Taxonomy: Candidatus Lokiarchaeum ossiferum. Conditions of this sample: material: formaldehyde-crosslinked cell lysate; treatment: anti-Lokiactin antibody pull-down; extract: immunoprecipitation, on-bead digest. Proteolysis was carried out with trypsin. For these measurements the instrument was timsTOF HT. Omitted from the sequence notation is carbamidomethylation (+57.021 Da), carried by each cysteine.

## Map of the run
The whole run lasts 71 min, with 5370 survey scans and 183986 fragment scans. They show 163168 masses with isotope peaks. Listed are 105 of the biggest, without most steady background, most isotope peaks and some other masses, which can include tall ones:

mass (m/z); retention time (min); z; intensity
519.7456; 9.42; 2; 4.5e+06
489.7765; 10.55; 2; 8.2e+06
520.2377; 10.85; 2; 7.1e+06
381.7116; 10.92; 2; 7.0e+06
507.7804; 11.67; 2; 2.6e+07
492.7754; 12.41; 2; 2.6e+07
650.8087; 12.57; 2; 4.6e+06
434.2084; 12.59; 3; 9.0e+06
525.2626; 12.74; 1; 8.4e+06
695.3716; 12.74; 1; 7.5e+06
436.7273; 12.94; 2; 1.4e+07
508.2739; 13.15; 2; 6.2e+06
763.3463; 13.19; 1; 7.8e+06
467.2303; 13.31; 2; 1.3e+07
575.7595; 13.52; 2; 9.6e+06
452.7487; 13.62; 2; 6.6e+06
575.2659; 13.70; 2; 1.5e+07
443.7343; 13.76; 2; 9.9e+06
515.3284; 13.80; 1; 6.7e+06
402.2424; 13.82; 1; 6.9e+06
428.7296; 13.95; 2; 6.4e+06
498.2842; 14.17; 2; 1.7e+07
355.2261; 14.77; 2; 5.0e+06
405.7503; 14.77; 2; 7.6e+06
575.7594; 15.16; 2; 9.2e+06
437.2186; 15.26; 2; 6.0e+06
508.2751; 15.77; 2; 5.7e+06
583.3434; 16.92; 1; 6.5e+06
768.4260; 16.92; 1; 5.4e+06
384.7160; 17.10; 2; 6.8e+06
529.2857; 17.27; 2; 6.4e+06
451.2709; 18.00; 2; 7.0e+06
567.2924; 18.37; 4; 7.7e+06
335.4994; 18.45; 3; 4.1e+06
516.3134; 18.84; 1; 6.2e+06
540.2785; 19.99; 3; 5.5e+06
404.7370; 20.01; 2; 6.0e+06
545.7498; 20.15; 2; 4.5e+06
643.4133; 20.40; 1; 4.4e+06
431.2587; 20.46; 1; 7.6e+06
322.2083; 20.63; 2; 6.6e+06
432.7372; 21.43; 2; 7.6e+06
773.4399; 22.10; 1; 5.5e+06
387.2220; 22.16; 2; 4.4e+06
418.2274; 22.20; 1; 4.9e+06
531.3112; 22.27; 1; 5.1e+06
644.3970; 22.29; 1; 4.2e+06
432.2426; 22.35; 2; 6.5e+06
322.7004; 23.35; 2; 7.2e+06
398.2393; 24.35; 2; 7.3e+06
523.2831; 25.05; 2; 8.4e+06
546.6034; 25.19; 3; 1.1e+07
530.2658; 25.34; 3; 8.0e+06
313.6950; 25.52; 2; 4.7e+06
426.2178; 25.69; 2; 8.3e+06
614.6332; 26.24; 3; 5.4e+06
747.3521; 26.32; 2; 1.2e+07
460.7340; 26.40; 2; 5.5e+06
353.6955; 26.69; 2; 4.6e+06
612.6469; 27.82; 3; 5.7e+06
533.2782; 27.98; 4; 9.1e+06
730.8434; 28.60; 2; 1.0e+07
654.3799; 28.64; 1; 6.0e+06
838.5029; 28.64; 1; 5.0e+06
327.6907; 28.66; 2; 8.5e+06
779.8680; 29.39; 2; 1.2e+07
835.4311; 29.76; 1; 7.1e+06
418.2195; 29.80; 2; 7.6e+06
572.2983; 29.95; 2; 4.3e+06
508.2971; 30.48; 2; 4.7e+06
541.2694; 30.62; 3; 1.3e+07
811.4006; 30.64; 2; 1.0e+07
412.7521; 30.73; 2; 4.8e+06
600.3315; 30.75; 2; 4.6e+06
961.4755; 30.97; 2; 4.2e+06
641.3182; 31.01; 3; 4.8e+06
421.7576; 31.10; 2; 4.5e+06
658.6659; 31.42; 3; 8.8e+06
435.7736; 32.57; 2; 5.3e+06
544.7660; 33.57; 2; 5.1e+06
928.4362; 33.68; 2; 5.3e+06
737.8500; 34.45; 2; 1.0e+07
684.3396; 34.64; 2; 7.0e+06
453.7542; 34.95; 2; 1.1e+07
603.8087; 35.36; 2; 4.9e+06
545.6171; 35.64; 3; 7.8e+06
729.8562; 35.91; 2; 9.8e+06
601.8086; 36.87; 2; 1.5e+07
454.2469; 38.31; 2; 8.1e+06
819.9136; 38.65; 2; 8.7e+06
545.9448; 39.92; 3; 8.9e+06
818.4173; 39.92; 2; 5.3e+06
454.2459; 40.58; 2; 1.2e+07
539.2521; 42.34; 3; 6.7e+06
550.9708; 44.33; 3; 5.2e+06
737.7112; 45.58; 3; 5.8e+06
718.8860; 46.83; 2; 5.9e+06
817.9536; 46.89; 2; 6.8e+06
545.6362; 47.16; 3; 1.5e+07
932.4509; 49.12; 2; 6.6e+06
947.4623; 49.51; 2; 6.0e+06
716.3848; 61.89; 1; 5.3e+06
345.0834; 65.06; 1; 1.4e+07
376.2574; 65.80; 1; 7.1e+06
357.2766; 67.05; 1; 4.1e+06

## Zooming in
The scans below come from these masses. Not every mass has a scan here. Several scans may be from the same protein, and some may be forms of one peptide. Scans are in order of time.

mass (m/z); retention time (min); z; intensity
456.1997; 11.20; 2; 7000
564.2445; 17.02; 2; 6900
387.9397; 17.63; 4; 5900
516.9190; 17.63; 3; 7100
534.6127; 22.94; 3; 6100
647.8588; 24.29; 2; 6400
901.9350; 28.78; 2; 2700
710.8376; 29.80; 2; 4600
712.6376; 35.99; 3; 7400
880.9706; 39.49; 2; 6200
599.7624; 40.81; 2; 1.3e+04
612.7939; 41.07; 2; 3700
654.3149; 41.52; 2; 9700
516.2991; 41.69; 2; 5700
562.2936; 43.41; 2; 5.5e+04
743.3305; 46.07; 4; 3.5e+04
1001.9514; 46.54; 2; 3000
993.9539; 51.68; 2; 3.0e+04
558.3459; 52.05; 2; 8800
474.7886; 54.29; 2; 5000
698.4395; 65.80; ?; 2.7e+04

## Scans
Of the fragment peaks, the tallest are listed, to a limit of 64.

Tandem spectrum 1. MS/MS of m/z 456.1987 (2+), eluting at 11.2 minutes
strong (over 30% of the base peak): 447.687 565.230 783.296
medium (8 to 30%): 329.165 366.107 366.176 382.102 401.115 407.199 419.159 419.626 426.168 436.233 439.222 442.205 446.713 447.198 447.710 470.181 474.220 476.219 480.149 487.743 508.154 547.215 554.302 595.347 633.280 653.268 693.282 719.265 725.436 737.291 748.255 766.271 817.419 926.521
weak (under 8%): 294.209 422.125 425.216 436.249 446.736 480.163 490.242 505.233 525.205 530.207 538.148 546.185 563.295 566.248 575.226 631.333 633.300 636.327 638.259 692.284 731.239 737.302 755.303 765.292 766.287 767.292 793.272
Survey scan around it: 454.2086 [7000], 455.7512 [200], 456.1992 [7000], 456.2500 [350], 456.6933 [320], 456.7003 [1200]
Sequences that fit: unknown

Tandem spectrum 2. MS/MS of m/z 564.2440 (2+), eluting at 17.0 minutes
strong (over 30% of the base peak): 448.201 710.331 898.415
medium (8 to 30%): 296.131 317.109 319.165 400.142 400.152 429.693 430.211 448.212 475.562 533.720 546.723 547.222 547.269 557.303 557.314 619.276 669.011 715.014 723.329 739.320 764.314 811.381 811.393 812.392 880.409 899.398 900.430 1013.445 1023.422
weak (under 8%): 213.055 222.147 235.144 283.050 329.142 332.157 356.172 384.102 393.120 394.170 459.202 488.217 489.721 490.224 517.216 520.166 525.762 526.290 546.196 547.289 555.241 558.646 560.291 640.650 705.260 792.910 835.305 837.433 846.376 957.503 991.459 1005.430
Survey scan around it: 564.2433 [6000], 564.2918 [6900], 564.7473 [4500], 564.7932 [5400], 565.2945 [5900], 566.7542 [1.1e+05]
Sequences that fit: {"NDSTYVEDGK": "99%"}
From: Exosome complex component Csl4 (NEF87_001958, A0ABY6HQ78)
Ions assigned:
898.415: y8
710.331: y6
448.201: y4
547.269: y5
1013.445: y9
400.142: b4-H2O
319.165: y3
880.409: y8-H2O
811.381: y7
317.109: b3
555.241: parent-H2O++
213.055: b2-NH3

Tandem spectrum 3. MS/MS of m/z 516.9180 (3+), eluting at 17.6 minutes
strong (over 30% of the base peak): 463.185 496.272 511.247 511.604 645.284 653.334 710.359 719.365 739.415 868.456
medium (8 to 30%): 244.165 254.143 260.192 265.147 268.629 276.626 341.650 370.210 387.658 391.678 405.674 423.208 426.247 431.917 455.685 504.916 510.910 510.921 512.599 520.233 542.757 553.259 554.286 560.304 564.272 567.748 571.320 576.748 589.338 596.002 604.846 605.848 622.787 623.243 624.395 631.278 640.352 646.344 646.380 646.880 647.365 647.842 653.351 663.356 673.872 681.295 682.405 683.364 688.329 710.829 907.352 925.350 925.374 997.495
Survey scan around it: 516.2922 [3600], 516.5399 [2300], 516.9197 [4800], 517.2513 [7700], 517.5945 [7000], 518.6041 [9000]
Sequences that fit: {"ERHEEEDINHLK": "99%"}
From: Gfo/Idh/MocA family oxidoreductase (NEF87_003807, A0ABY6HVH4)
Ions assigned:
511.247: parent-NH3+++
868.456: y7
463.185: b7++
645.284: b10++
739.415: y6
710.359: y11++
423.208: b3
405.674: b6++
997.495: y8
681.295: b5
370.210: y6++
624.395: y5
510.910: parent-H2O+++
260.192: y2
925.374: b7
907.352: b7-H2O
276.626: b4++
576.748: b9++
567.748: b9-H2O++

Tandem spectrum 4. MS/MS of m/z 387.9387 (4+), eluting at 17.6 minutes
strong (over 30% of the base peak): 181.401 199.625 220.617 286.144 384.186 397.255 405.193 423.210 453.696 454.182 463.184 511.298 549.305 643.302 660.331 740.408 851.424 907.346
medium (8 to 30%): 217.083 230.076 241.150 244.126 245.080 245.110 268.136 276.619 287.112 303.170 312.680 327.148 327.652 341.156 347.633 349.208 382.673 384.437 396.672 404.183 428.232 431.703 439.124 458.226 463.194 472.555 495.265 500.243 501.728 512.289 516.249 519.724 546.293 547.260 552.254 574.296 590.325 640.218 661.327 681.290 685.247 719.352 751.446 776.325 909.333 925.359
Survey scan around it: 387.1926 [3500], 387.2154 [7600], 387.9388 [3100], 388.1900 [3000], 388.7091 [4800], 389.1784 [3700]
The same neutral mass as scan 3, at another charge and at about the same time. The peaks in common include that scan's b3, b5, b7 and b7++.
Sequences that fit: {"ERHEEEDINHLK": "98%"}
From: Gfo/Idh/MocA family oxidoreductase (NEF87_003807, A0ABY6HVH4)
Ions assigned:
463.184: b7++
511.298: y4
454.182: b7-H2O++
423.210: b3
397.255: y3
405.193: b3-H2O
907.346: b7-H2O
851.424: y7-NH3
552.254: b4
925.359: b7
396.672: b6-H2O++
681.290: b5
341.156: b5++
268.136: b2-H2O
519.724: b8++

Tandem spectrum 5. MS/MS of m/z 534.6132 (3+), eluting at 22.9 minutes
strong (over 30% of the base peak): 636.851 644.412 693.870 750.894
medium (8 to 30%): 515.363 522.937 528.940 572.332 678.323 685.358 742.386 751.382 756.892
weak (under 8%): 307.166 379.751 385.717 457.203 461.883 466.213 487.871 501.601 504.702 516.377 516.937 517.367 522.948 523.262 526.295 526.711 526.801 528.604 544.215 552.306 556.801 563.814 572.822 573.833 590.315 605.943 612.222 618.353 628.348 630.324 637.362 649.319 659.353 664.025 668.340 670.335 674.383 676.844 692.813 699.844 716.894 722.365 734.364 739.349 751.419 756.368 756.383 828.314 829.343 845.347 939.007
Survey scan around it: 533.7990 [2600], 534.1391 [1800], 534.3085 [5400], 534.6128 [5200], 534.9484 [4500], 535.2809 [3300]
Sequences that fit: {"TNNEDRDIEIVRK": "99%"}
From: PIN domain-containing protein (NEF87_001408, A0ABY6HP72)
Ions assigned:
693.870: y11++
750.894: y12++
636.851: y10++
644.412: y5
528.940: parent-NH3+++
515.363: y4
742.386: y12-NH3++
685.358: y11-NH3++
572.332: y9++
628.348: y10-NH3++
828.314: b7-NH3
528.604: parent-H2O+++
845.347: b7
563.814: y9-NH3++

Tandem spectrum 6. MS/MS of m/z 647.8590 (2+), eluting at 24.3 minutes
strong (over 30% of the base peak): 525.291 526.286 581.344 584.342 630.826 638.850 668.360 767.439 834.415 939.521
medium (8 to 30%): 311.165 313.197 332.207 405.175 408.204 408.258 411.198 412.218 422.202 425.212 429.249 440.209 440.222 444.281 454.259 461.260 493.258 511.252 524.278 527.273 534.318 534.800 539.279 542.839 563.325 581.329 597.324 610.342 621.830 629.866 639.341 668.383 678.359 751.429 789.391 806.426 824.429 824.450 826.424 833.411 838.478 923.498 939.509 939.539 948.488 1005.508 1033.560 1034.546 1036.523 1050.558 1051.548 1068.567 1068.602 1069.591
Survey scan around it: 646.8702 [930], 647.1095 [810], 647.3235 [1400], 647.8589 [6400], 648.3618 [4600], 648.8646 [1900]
Sequences that fit: {"QVQTAVSHLSPK": "99%"}
From: PIN domain-containing protein (NEF87_001408, A0ABY6HP72)
Ions assigned:
638.850: parent-H2O++
767.439: y7
525.291: y10-H2O++
834.415: b8-NH3
581.344: y5
526.286: b10++
939.521: y9
1050.558: y10-NH3
833.411: b8-H2O
440.209: b4-NH3
668.383: y6
511.252: b5-NH3
639.341: parent-NH3++
838.478: y8
1051.548: b10
461.260: y9-H2O++
563.325: y5-H2O
1034.546: b10-NH3
1033.560: b10-H2O
444.281: y4
425.212: internal SHLS

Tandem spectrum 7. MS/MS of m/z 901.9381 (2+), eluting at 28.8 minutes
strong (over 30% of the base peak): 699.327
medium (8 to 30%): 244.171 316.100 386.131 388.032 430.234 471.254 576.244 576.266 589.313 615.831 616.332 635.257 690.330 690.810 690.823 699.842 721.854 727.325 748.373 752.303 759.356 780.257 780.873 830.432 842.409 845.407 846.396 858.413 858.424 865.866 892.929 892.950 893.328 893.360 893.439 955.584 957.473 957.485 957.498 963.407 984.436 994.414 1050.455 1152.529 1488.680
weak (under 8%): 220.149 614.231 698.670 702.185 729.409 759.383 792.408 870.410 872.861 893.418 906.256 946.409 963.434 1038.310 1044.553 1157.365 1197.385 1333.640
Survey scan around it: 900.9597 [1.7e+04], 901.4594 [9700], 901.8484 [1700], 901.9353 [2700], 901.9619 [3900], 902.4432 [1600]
Sequences that fit: {"LIEDSSNVVSSNENAPK": "60%"}
From: PAS domain S-box protein (NEF87_004605, A0ABY6HY20), if the peptide is right
Ions assigned:
845.407: y16++
846.396: y8
892.929: parent-H2O++
759.356: b7
1488.680: b14
858.424: b8
957.485: b9
830.432: a8
1044.553: y10
893.418: parent-NH3++

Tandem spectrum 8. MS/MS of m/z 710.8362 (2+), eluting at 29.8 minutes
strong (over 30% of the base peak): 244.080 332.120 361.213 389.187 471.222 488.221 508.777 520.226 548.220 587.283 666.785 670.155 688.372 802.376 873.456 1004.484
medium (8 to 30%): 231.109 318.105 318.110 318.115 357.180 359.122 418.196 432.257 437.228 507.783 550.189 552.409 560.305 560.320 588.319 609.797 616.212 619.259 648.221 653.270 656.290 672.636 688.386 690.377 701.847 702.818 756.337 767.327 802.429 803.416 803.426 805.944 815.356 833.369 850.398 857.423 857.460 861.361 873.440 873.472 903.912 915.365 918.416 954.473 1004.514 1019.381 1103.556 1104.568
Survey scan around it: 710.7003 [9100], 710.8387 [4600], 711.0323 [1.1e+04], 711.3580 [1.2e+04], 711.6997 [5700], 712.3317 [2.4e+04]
Sequences that fit: {"MADVMANQAGASVR": "99%"}
From: DUF47 family protein (NEF87_004133, A0ABY6HWE0)
Ions assigned:
688.372: y7
1004.484: y10
873.456: y9
520.226: a5
548.220: b5
361.213: y3
560.320: y6
609.797: y12++
318.110: b3
861.361: b8
437.228: y9++
619.259: b6
432.257: y4
1104.568: y11 iso1
833.369: a8
915.365: b9-NH3
802.429: y8
1103.556: y11

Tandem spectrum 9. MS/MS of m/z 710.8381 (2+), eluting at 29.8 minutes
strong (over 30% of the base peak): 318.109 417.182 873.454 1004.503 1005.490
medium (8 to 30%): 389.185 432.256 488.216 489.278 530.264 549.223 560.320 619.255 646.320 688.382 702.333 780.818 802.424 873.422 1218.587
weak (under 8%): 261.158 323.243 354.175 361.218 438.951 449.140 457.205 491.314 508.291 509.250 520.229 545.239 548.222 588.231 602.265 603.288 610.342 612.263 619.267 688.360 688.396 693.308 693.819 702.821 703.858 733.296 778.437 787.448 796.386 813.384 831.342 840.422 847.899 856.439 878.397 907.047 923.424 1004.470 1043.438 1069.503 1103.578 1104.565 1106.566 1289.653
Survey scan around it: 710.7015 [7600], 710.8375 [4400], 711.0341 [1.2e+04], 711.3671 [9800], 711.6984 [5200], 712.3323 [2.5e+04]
Same precursor as scan 8 and at about the same time. Recurring here: that scan's y3, y4, y6, y7, y8, y9, y10 and y11.
Sequences that fit: {"MADVMANQAGASVR": "99%"}
From: DUF47 family protein (NEF87_004133, A0ABY6HWE0)
Ions assigned:
873.454: y9
318.109: b3
1004.503: y10
417.182: b4
560.320: y6
389.185: a4
802.424: y8
1218.587: y12
688.382: y7
489.278: y5
619.255: b6
432.256: y4
702.333: parent-NH3++
548.222: b5
1103.578: y11
520.229: a5
856.439: y9-NH3
733.296: b7
1043.438: b11-NH3
361.218: y3

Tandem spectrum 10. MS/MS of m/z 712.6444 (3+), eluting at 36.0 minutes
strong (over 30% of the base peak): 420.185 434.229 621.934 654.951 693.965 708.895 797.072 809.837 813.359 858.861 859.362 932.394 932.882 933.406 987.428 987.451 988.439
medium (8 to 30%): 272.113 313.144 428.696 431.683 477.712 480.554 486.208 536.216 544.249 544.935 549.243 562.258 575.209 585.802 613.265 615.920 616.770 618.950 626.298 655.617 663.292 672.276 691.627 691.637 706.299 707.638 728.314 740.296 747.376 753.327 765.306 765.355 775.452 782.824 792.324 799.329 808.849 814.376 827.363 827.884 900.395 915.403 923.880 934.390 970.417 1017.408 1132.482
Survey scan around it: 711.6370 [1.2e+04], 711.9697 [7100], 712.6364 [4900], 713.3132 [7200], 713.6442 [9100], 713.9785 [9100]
Sequences that fit: not identified

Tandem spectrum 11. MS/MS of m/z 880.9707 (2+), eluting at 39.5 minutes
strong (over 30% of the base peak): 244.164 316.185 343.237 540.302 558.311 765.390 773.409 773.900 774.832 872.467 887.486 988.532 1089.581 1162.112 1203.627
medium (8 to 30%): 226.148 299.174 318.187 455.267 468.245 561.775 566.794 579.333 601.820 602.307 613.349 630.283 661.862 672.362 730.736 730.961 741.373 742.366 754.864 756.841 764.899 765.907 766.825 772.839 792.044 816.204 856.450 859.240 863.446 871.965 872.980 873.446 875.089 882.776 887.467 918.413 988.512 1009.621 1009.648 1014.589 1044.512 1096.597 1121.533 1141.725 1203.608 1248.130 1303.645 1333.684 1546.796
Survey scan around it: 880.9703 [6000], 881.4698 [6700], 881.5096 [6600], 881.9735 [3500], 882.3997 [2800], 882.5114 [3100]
Sequences that fit: {"TITIENTTSTNEIVPK": "99%"}
From: Exosome complex component Csl4 (NEF87_001958, A0ABY6HQ78)
Ions assigned:
244.164: y2
558.311: b5
872.467: parent-NH3++
887.486: y8
773.900: y14++
988.532: y9
316.185: b3
1089.581: y10
343.237: y3
765.390: y14-NH3++
1203.627: y11
540.302: b5-H2O
773.409: b7
1546.796: y14
856.450: b8-H2O
672.362: b6
871.965: parent-H2O++
602.307: y11++
764.899: y14-H2O++
1044.512: b10-H2O

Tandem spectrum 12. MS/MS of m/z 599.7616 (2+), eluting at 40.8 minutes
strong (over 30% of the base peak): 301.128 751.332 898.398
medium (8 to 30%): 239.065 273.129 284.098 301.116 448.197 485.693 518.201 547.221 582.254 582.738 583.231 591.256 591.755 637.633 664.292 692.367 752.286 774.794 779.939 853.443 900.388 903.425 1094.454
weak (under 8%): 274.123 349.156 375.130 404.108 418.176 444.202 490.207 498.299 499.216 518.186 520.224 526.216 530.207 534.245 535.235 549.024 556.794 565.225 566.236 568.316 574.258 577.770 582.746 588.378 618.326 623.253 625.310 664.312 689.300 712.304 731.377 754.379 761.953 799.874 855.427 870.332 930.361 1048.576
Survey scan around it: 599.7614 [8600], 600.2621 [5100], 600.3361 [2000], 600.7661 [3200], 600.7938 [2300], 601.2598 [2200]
Sequences that fit: {"NWFSVEECK": "99%"}
From: SCP2 domain-containing protein (NEF87_004757, A0ABY6I1M3)
Ions assigned:
751.332: y6
898.398: y7
301.128: b2
448.197: b3
664.292: y5
284.098: b2-NH3
547.221: y4-H2O
591.256: parent-NH3++
518.201: b4-NH3
418.176: y3-H2O
565.225: y4
535.235: b4

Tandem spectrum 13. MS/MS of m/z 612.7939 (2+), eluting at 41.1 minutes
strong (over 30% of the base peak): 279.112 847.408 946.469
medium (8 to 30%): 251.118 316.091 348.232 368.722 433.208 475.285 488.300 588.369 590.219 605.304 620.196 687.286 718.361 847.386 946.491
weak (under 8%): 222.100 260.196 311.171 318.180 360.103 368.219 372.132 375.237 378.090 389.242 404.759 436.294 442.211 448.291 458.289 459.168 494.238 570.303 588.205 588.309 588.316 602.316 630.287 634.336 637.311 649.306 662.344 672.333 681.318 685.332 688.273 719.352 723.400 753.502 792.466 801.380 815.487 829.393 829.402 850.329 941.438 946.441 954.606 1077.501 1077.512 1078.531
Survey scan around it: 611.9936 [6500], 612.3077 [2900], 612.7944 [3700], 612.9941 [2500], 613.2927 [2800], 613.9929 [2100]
Sequences that fit: {"FMVEDDVEIK": "99%"}
From: Gfo/Idh/MocA family oxidoreductase (NEF87_003807, A0ABY6HVH4)
Ions assigned:
946.469: y8
847.408: y7
279.112: b2
251.118: a2
488.300: y4
718.361: y6
1077.512: y9
389.242: y3
260.196: y2
459.168: internal VEDD
829.393: y7-H2O
360.103: internal EDD

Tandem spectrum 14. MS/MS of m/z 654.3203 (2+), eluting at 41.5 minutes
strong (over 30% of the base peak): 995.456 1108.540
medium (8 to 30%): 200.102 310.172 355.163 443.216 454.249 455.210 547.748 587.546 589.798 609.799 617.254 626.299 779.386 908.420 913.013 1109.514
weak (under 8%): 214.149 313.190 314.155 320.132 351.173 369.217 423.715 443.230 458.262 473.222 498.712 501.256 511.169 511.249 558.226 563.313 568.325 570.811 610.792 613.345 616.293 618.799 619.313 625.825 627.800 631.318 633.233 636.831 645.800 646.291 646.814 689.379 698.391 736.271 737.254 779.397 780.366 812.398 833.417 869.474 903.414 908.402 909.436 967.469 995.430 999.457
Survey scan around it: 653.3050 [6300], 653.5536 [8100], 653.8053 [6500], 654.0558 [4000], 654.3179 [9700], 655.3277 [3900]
Sequences that fit: {"AQLSEDMCLIK": "99%"}
From: Gfo/Idh/MocA family oxidoreductase (NEF87_003807, A0ABY6HVH4)
Ions assigned:
1108.540: y9
995.456: y8
908.420: y7
779.386: y6
609.799: y10-H2O++
200.102: b2
313.190: b3
511.249: b5-H2O
618.799: y10++
645.800: parent-NH3++

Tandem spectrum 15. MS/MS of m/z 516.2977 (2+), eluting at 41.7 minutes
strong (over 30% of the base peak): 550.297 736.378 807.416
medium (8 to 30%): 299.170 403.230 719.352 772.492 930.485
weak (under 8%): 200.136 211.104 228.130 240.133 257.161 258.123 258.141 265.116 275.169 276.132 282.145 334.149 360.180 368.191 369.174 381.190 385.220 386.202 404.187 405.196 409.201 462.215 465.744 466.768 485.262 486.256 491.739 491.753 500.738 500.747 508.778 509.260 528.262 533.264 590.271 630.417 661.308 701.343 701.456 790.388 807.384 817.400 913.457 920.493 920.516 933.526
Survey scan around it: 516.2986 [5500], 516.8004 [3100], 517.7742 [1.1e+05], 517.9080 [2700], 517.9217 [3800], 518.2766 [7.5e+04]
Sequences that fit: {"VCAAISGILK": "90%"}
From: Exosome complex component Csl4 (NEF87_001958, A0ABY6HQ78)
Ions assigned:
772.492: y8
701.456: y7
466.768: y9++
630.417: y6

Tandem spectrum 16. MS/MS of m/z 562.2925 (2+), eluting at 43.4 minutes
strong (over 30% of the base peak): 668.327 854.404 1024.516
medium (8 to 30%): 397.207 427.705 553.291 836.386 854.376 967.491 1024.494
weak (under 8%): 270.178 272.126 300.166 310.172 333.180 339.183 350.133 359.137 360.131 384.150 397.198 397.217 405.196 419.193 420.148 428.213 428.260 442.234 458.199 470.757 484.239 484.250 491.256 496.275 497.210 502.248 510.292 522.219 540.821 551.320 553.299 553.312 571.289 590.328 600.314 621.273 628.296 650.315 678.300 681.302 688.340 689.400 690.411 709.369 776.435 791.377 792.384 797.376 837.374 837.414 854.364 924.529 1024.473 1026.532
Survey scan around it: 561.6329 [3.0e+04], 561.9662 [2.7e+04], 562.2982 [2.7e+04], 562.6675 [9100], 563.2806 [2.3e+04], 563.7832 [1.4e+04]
Sequences that fit: {"VGLWDGVYSK": "99%"}
From: SCP2 domain-containing protein (NEF87_004757, A0ABY6I1M3)
Ions assigned:
854.404: y7
668.327: y6
1024.516: y9
967.491: y8
397.207: y3
836.386: y7-H2O
553.291: parent-H2O++
427.705: y7++
359.137: internal WDG
650.315: y6-H2O
571.289: b5
553.299: y5
484.250: y8++
419.193: y7-NH3++
270.178: b3
496.275: y4
709.369: b7-H2O
837.374: y7-NH3
272.126: internal DGV

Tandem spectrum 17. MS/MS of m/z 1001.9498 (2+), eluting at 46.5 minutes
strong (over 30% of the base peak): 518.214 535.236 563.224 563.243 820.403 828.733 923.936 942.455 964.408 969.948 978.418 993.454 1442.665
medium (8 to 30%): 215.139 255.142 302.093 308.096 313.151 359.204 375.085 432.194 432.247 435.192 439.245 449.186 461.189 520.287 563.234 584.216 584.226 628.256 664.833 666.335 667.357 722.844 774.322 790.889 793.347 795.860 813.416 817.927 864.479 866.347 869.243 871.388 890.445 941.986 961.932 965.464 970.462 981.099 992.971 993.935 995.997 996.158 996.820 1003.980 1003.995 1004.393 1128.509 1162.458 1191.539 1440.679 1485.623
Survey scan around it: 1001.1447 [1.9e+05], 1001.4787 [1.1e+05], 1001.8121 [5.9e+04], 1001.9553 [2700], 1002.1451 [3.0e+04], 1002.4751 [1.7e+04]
Sequences that fit: {"IMM(+15.99)GNPNTDAEFFSGDLK": "65%", "IM(+15.99)MGNPNTDAEFFSGDLK": "25%"}
From: SCP2 domain-containing protein (NEF87_004757, A0ABY6I1M3)
Ions assigned, assuming the first:
993.454: parent-NH3++
969.948: parent-CH4SO++
535.236: a5
942.455: y8
432.247: y4
1440.679: y13
1128.509: y10
871.388: y16-NH3++
563.234: b5
813.416: y7
449.186: b4
666.335: y6
774.322: b7

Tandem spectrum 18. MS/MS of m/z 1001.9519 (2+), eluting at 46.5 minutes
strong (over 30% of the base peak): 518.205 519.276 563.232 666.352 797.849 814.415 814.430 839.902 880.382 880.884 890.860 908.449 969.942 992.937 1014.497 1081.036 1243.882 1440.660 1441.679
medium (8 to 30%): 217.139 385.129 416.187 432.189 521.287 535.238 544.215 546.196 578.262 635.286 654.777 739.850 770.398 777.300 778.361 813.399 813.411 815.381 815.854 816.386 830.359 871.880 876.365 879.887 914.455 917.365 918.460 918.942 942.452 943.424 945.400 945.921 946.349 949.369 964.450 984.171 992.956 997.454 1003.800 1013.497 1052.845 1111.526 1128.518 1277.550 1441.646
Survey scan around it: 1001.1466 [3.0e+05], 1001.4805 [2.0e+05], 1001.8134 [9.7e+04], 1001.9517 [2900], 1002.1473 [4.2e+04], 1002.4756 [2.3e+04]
Sequences that fit: {"IMM(+15.99)GNPNTDAEFFSGDLK": "90%", "IM(+15.99)MGNPNTDAEFFSGDLK": "10%"}
From: SCP2 domain-containing protein (NEF87_004757, A0ABY6I1M3)
Ions assigned, assuming the first:
563.232: b5
1440.660: y13
666.352: y6
969.942: parent-CH4SO++
519.276: y5
880.884: y16++ iso2
992.937: parent-H2O++
797.849: y15-NH3++
880.382: y16++ iso1
217.139: a2
879.887: y16++
1013.497: y9
813.411: y7
942.452: y8
546.196: b5-NH3
535.238: a5
945.400: y17++
1128.518: y10

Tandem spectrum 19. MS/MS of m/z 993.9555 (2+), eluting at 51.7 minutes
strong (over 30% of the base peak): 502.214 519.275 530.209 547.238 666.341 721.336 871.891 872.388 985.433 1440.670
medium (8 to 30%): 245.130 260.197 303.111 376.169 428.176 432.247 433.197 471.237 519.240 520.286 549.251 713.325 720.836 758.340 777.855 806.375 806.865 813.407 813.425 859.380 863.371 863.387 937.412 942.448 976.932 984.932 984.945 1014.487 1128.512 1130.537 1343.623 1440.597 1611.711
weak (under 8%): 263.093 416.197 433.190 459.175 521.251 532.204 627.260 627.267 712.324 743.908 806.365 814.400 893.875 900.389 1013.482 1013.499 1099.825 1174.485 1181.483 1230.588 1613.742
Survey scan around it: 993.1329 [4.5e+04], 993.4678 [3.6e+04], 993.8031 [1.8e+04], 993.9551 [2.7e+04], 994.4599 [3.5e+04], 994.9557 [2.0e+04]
Against scan 18, this peptide measures about 15.99 Da lighter. Shared peaks include that scan's y5, y6, y7, y8, y9, y10 and y13. Shifted by that mass, divided by the ion's charge: scan 18's b5 to 547.238, y16++ to 871.891, y17++ to 937.412.
Sequences that fit: {"IMMGNPNTDAEFFSGDLK": "99%"}
From: SCP2 domain-containing protein (NEF87_004757, A0ABY6I1M3)
Ions assigned:
547.238: b5
872.388: y16++ iso1
871.891: y16++
1440.670: y13
721.336: y13++ iso1
985.433: parent-NH3++
530.209: b5-NH3
519.275: y5
666.341: y6
720.836: y13++
942.448: y8
777.855: y14++
1128.512: y10
863.371: y16-NH3++
245.130: b2
519.240: a5
813.407: y7
859.380: b8
937.412: y17++
432.247: y4
758.340: b7
303.111: internal MGN
984.945: parent-H2O++
1343.623: y12
376.169: b3
806.865: y15++ iso1
428.176: internal PNTD
1611.711: y15
260.197: y2
627.260: b6-NH3
712.324: y13-NH3++
1174.485: b11
1013.499: y9
806.365: y15++
433.190: b4

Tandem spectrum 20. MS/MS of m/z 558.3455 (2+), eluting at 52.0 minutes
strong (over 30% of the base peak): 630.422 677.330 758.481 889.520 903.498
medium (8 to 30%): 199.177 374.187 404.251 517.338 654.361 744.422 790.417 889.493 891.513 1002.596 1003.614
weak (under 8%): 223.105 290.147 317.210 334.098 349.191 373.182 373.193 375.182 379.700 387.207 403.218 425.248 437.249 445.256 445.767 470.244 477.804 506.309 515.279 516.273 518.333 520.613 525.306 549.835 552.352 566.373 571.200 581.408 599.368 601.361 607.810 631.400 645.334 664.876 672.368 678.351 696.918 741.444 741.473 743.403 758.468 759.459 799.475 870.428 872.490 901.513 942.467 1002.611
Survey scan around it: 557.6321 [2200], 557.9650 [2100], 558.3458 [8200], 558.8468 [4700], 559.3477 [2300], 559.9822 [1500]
Sequences that fit: {"IIMQLLSVAK": "99%"}
From: DUF47 family protein (NEF87_004133, A0ABY6HWE0)
Ions assigned:
889.520: y8
758.481: y7
630.422: y6
517.338: y5
404.251: y4
199.177: a2
1002.596: y9
445.256: y8++
741.444: y7-NH3
872.490: y8-NH3
599.368: b5
549.835: parent-NH3++
799.475: b7
373.193: internal IMQ

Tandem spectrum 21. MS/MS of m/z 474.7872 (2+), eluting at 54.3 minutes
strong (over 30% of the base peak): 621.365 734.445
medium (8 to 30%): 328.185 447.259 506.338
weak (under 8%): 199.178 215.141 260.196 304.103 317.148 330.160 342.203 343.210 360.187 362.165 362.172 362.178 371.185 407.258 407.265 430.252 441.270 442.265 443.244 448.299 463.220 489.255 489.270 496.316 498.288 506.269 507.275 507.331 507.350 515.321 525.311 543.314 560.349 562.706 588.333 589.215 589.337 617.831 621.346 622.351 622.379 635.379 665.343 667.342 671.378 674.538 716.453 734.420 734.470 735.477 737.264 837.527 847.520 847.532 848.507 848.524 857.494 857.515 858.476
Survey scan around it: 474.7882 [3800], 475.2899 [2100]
Sequences that fit: {"TLIDVFIK": "99%"}
From: DUF47 family protein (NEF87_004133, A0ABY6HWE0)
Ions assigned:
734.445: y6
621.365: y5
328.185: internal IDV
506.338: y4
407.265: y3
847.532: y7
362.172: internal DVF
260.196: y2
215.141: b2
671.378: b6-H2O
441.270: internal LIDV
342.203: internal LID
443.244: b4

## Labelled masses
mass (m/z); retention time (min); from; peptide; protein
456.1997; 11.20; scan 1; unknown; -
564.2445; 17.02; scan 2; NDSTYVEDGK; Exosome complex component Csl4 (A0ABY6HQ78)
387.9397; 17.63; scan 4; ERHEEEDINHLK; Gfo/Idh/MocA family oxidoreductase (A0ABY6HVH4)
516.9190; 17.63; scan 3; ERHEEEDINHLK; Gfo/Idh/MocA family oxidoreductase (A0ABY6HVH4)
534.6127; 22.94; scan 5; TNNEDRDIEIVRK; PIN domain-containing protein (A0ABY6HP72)
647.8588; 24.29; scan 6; QVQTAVSHLSPK; PIN domain-containing protein (A0ABY6HP72)
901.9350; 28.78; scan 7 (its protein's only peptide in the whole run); LIEDSSNVVSSNENAPK (uncertain); PAS domain S-box protein (A0ABY6HY20), if the peptide is right (rests on one peptide)
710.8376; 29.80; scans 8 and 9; MADVMANQAGASVR; DUF47 family protein (A0ABY6HWE0)
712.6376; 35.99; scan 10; unknown; -
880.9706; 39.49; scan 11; TITIENTTSTNEIVPK; Exosome complex component Csl4 (A0ABY6HQ78)
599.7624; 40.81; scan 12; NWFSVEECK; SCP2 domain-containing protein (A0ABY6I1M3)
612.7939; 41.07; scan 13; FMVEDDVEIK; Gfo/Idh/MocA family oxidoreductase (A0ABY6HVH4)
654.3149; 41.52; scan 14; AQLSEDMCLIK; Gfo/Idh/MocA family oxidoreductase (A0ABY6HVH4)
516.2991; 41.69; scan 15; VCAAISGILK; Exosome complex component Csl4 (A0ABY6HQ78)
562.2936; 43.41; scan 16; VGLWDGVYSK; SCP2 domain-containing protein (A0ABY6I1M3)
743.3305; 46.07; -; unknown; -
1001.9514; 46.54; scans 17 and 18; IMM(+15.99)GNPNTDAEFFSGDLK (site uncertain); SCP2 domain-containing protein (A0ABY6I1M3)
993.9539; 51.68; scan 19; IMMGNPNTDAEFFSGDLK; SCP2 domain-containing protein (A0ABY6I1M3)
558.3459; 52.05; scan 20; IIMQLLSVAK; DUF47 family protein (A0ABY6HWE0)
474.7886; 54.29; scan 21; TLIDVFIK; DUF47 family protein (A0ABY6HWE0)
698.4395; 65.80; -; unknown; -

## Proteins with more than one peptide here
- Scans 2, 11 and 15: 3 peptides of Exosome complex component Csl4 (NEF87_001958, A0ABY6HQ78). These scans cover residues 27-46 and 53-68 of its 198 residues.
- Scans 3, 4, 13 and 14: 3 peptides of Gfo/Idh/MocA family oxidoreductase (NEF87_003807, A0ABY6HVH4). These scans cover residues 49-59, 64-75 and 261-270 of its 443 residues.
- Scans 5 and 6: 2 peptides of PIN domain-containing protein (NEF87_001408, A0ABY6HP72). These scans cover residues 427-438 and 642-654 of its 663 residues.
- Scans 8, 9, 20 and 21: 3 peptides of DUF47 family protein (NEF87_004133, A0ABY6HWE0). These scans cover residues 84-97, 117-124 and 178-187 of its 210 residues.
- Scans 12, 16, 17, 18 and 19: 3 peptides of SCP2 domain-containing protein (NEF87_004757, A0ABY6I1M3). These scans cover residues 5-13, 98-107 and 132-149 of its 176 residues.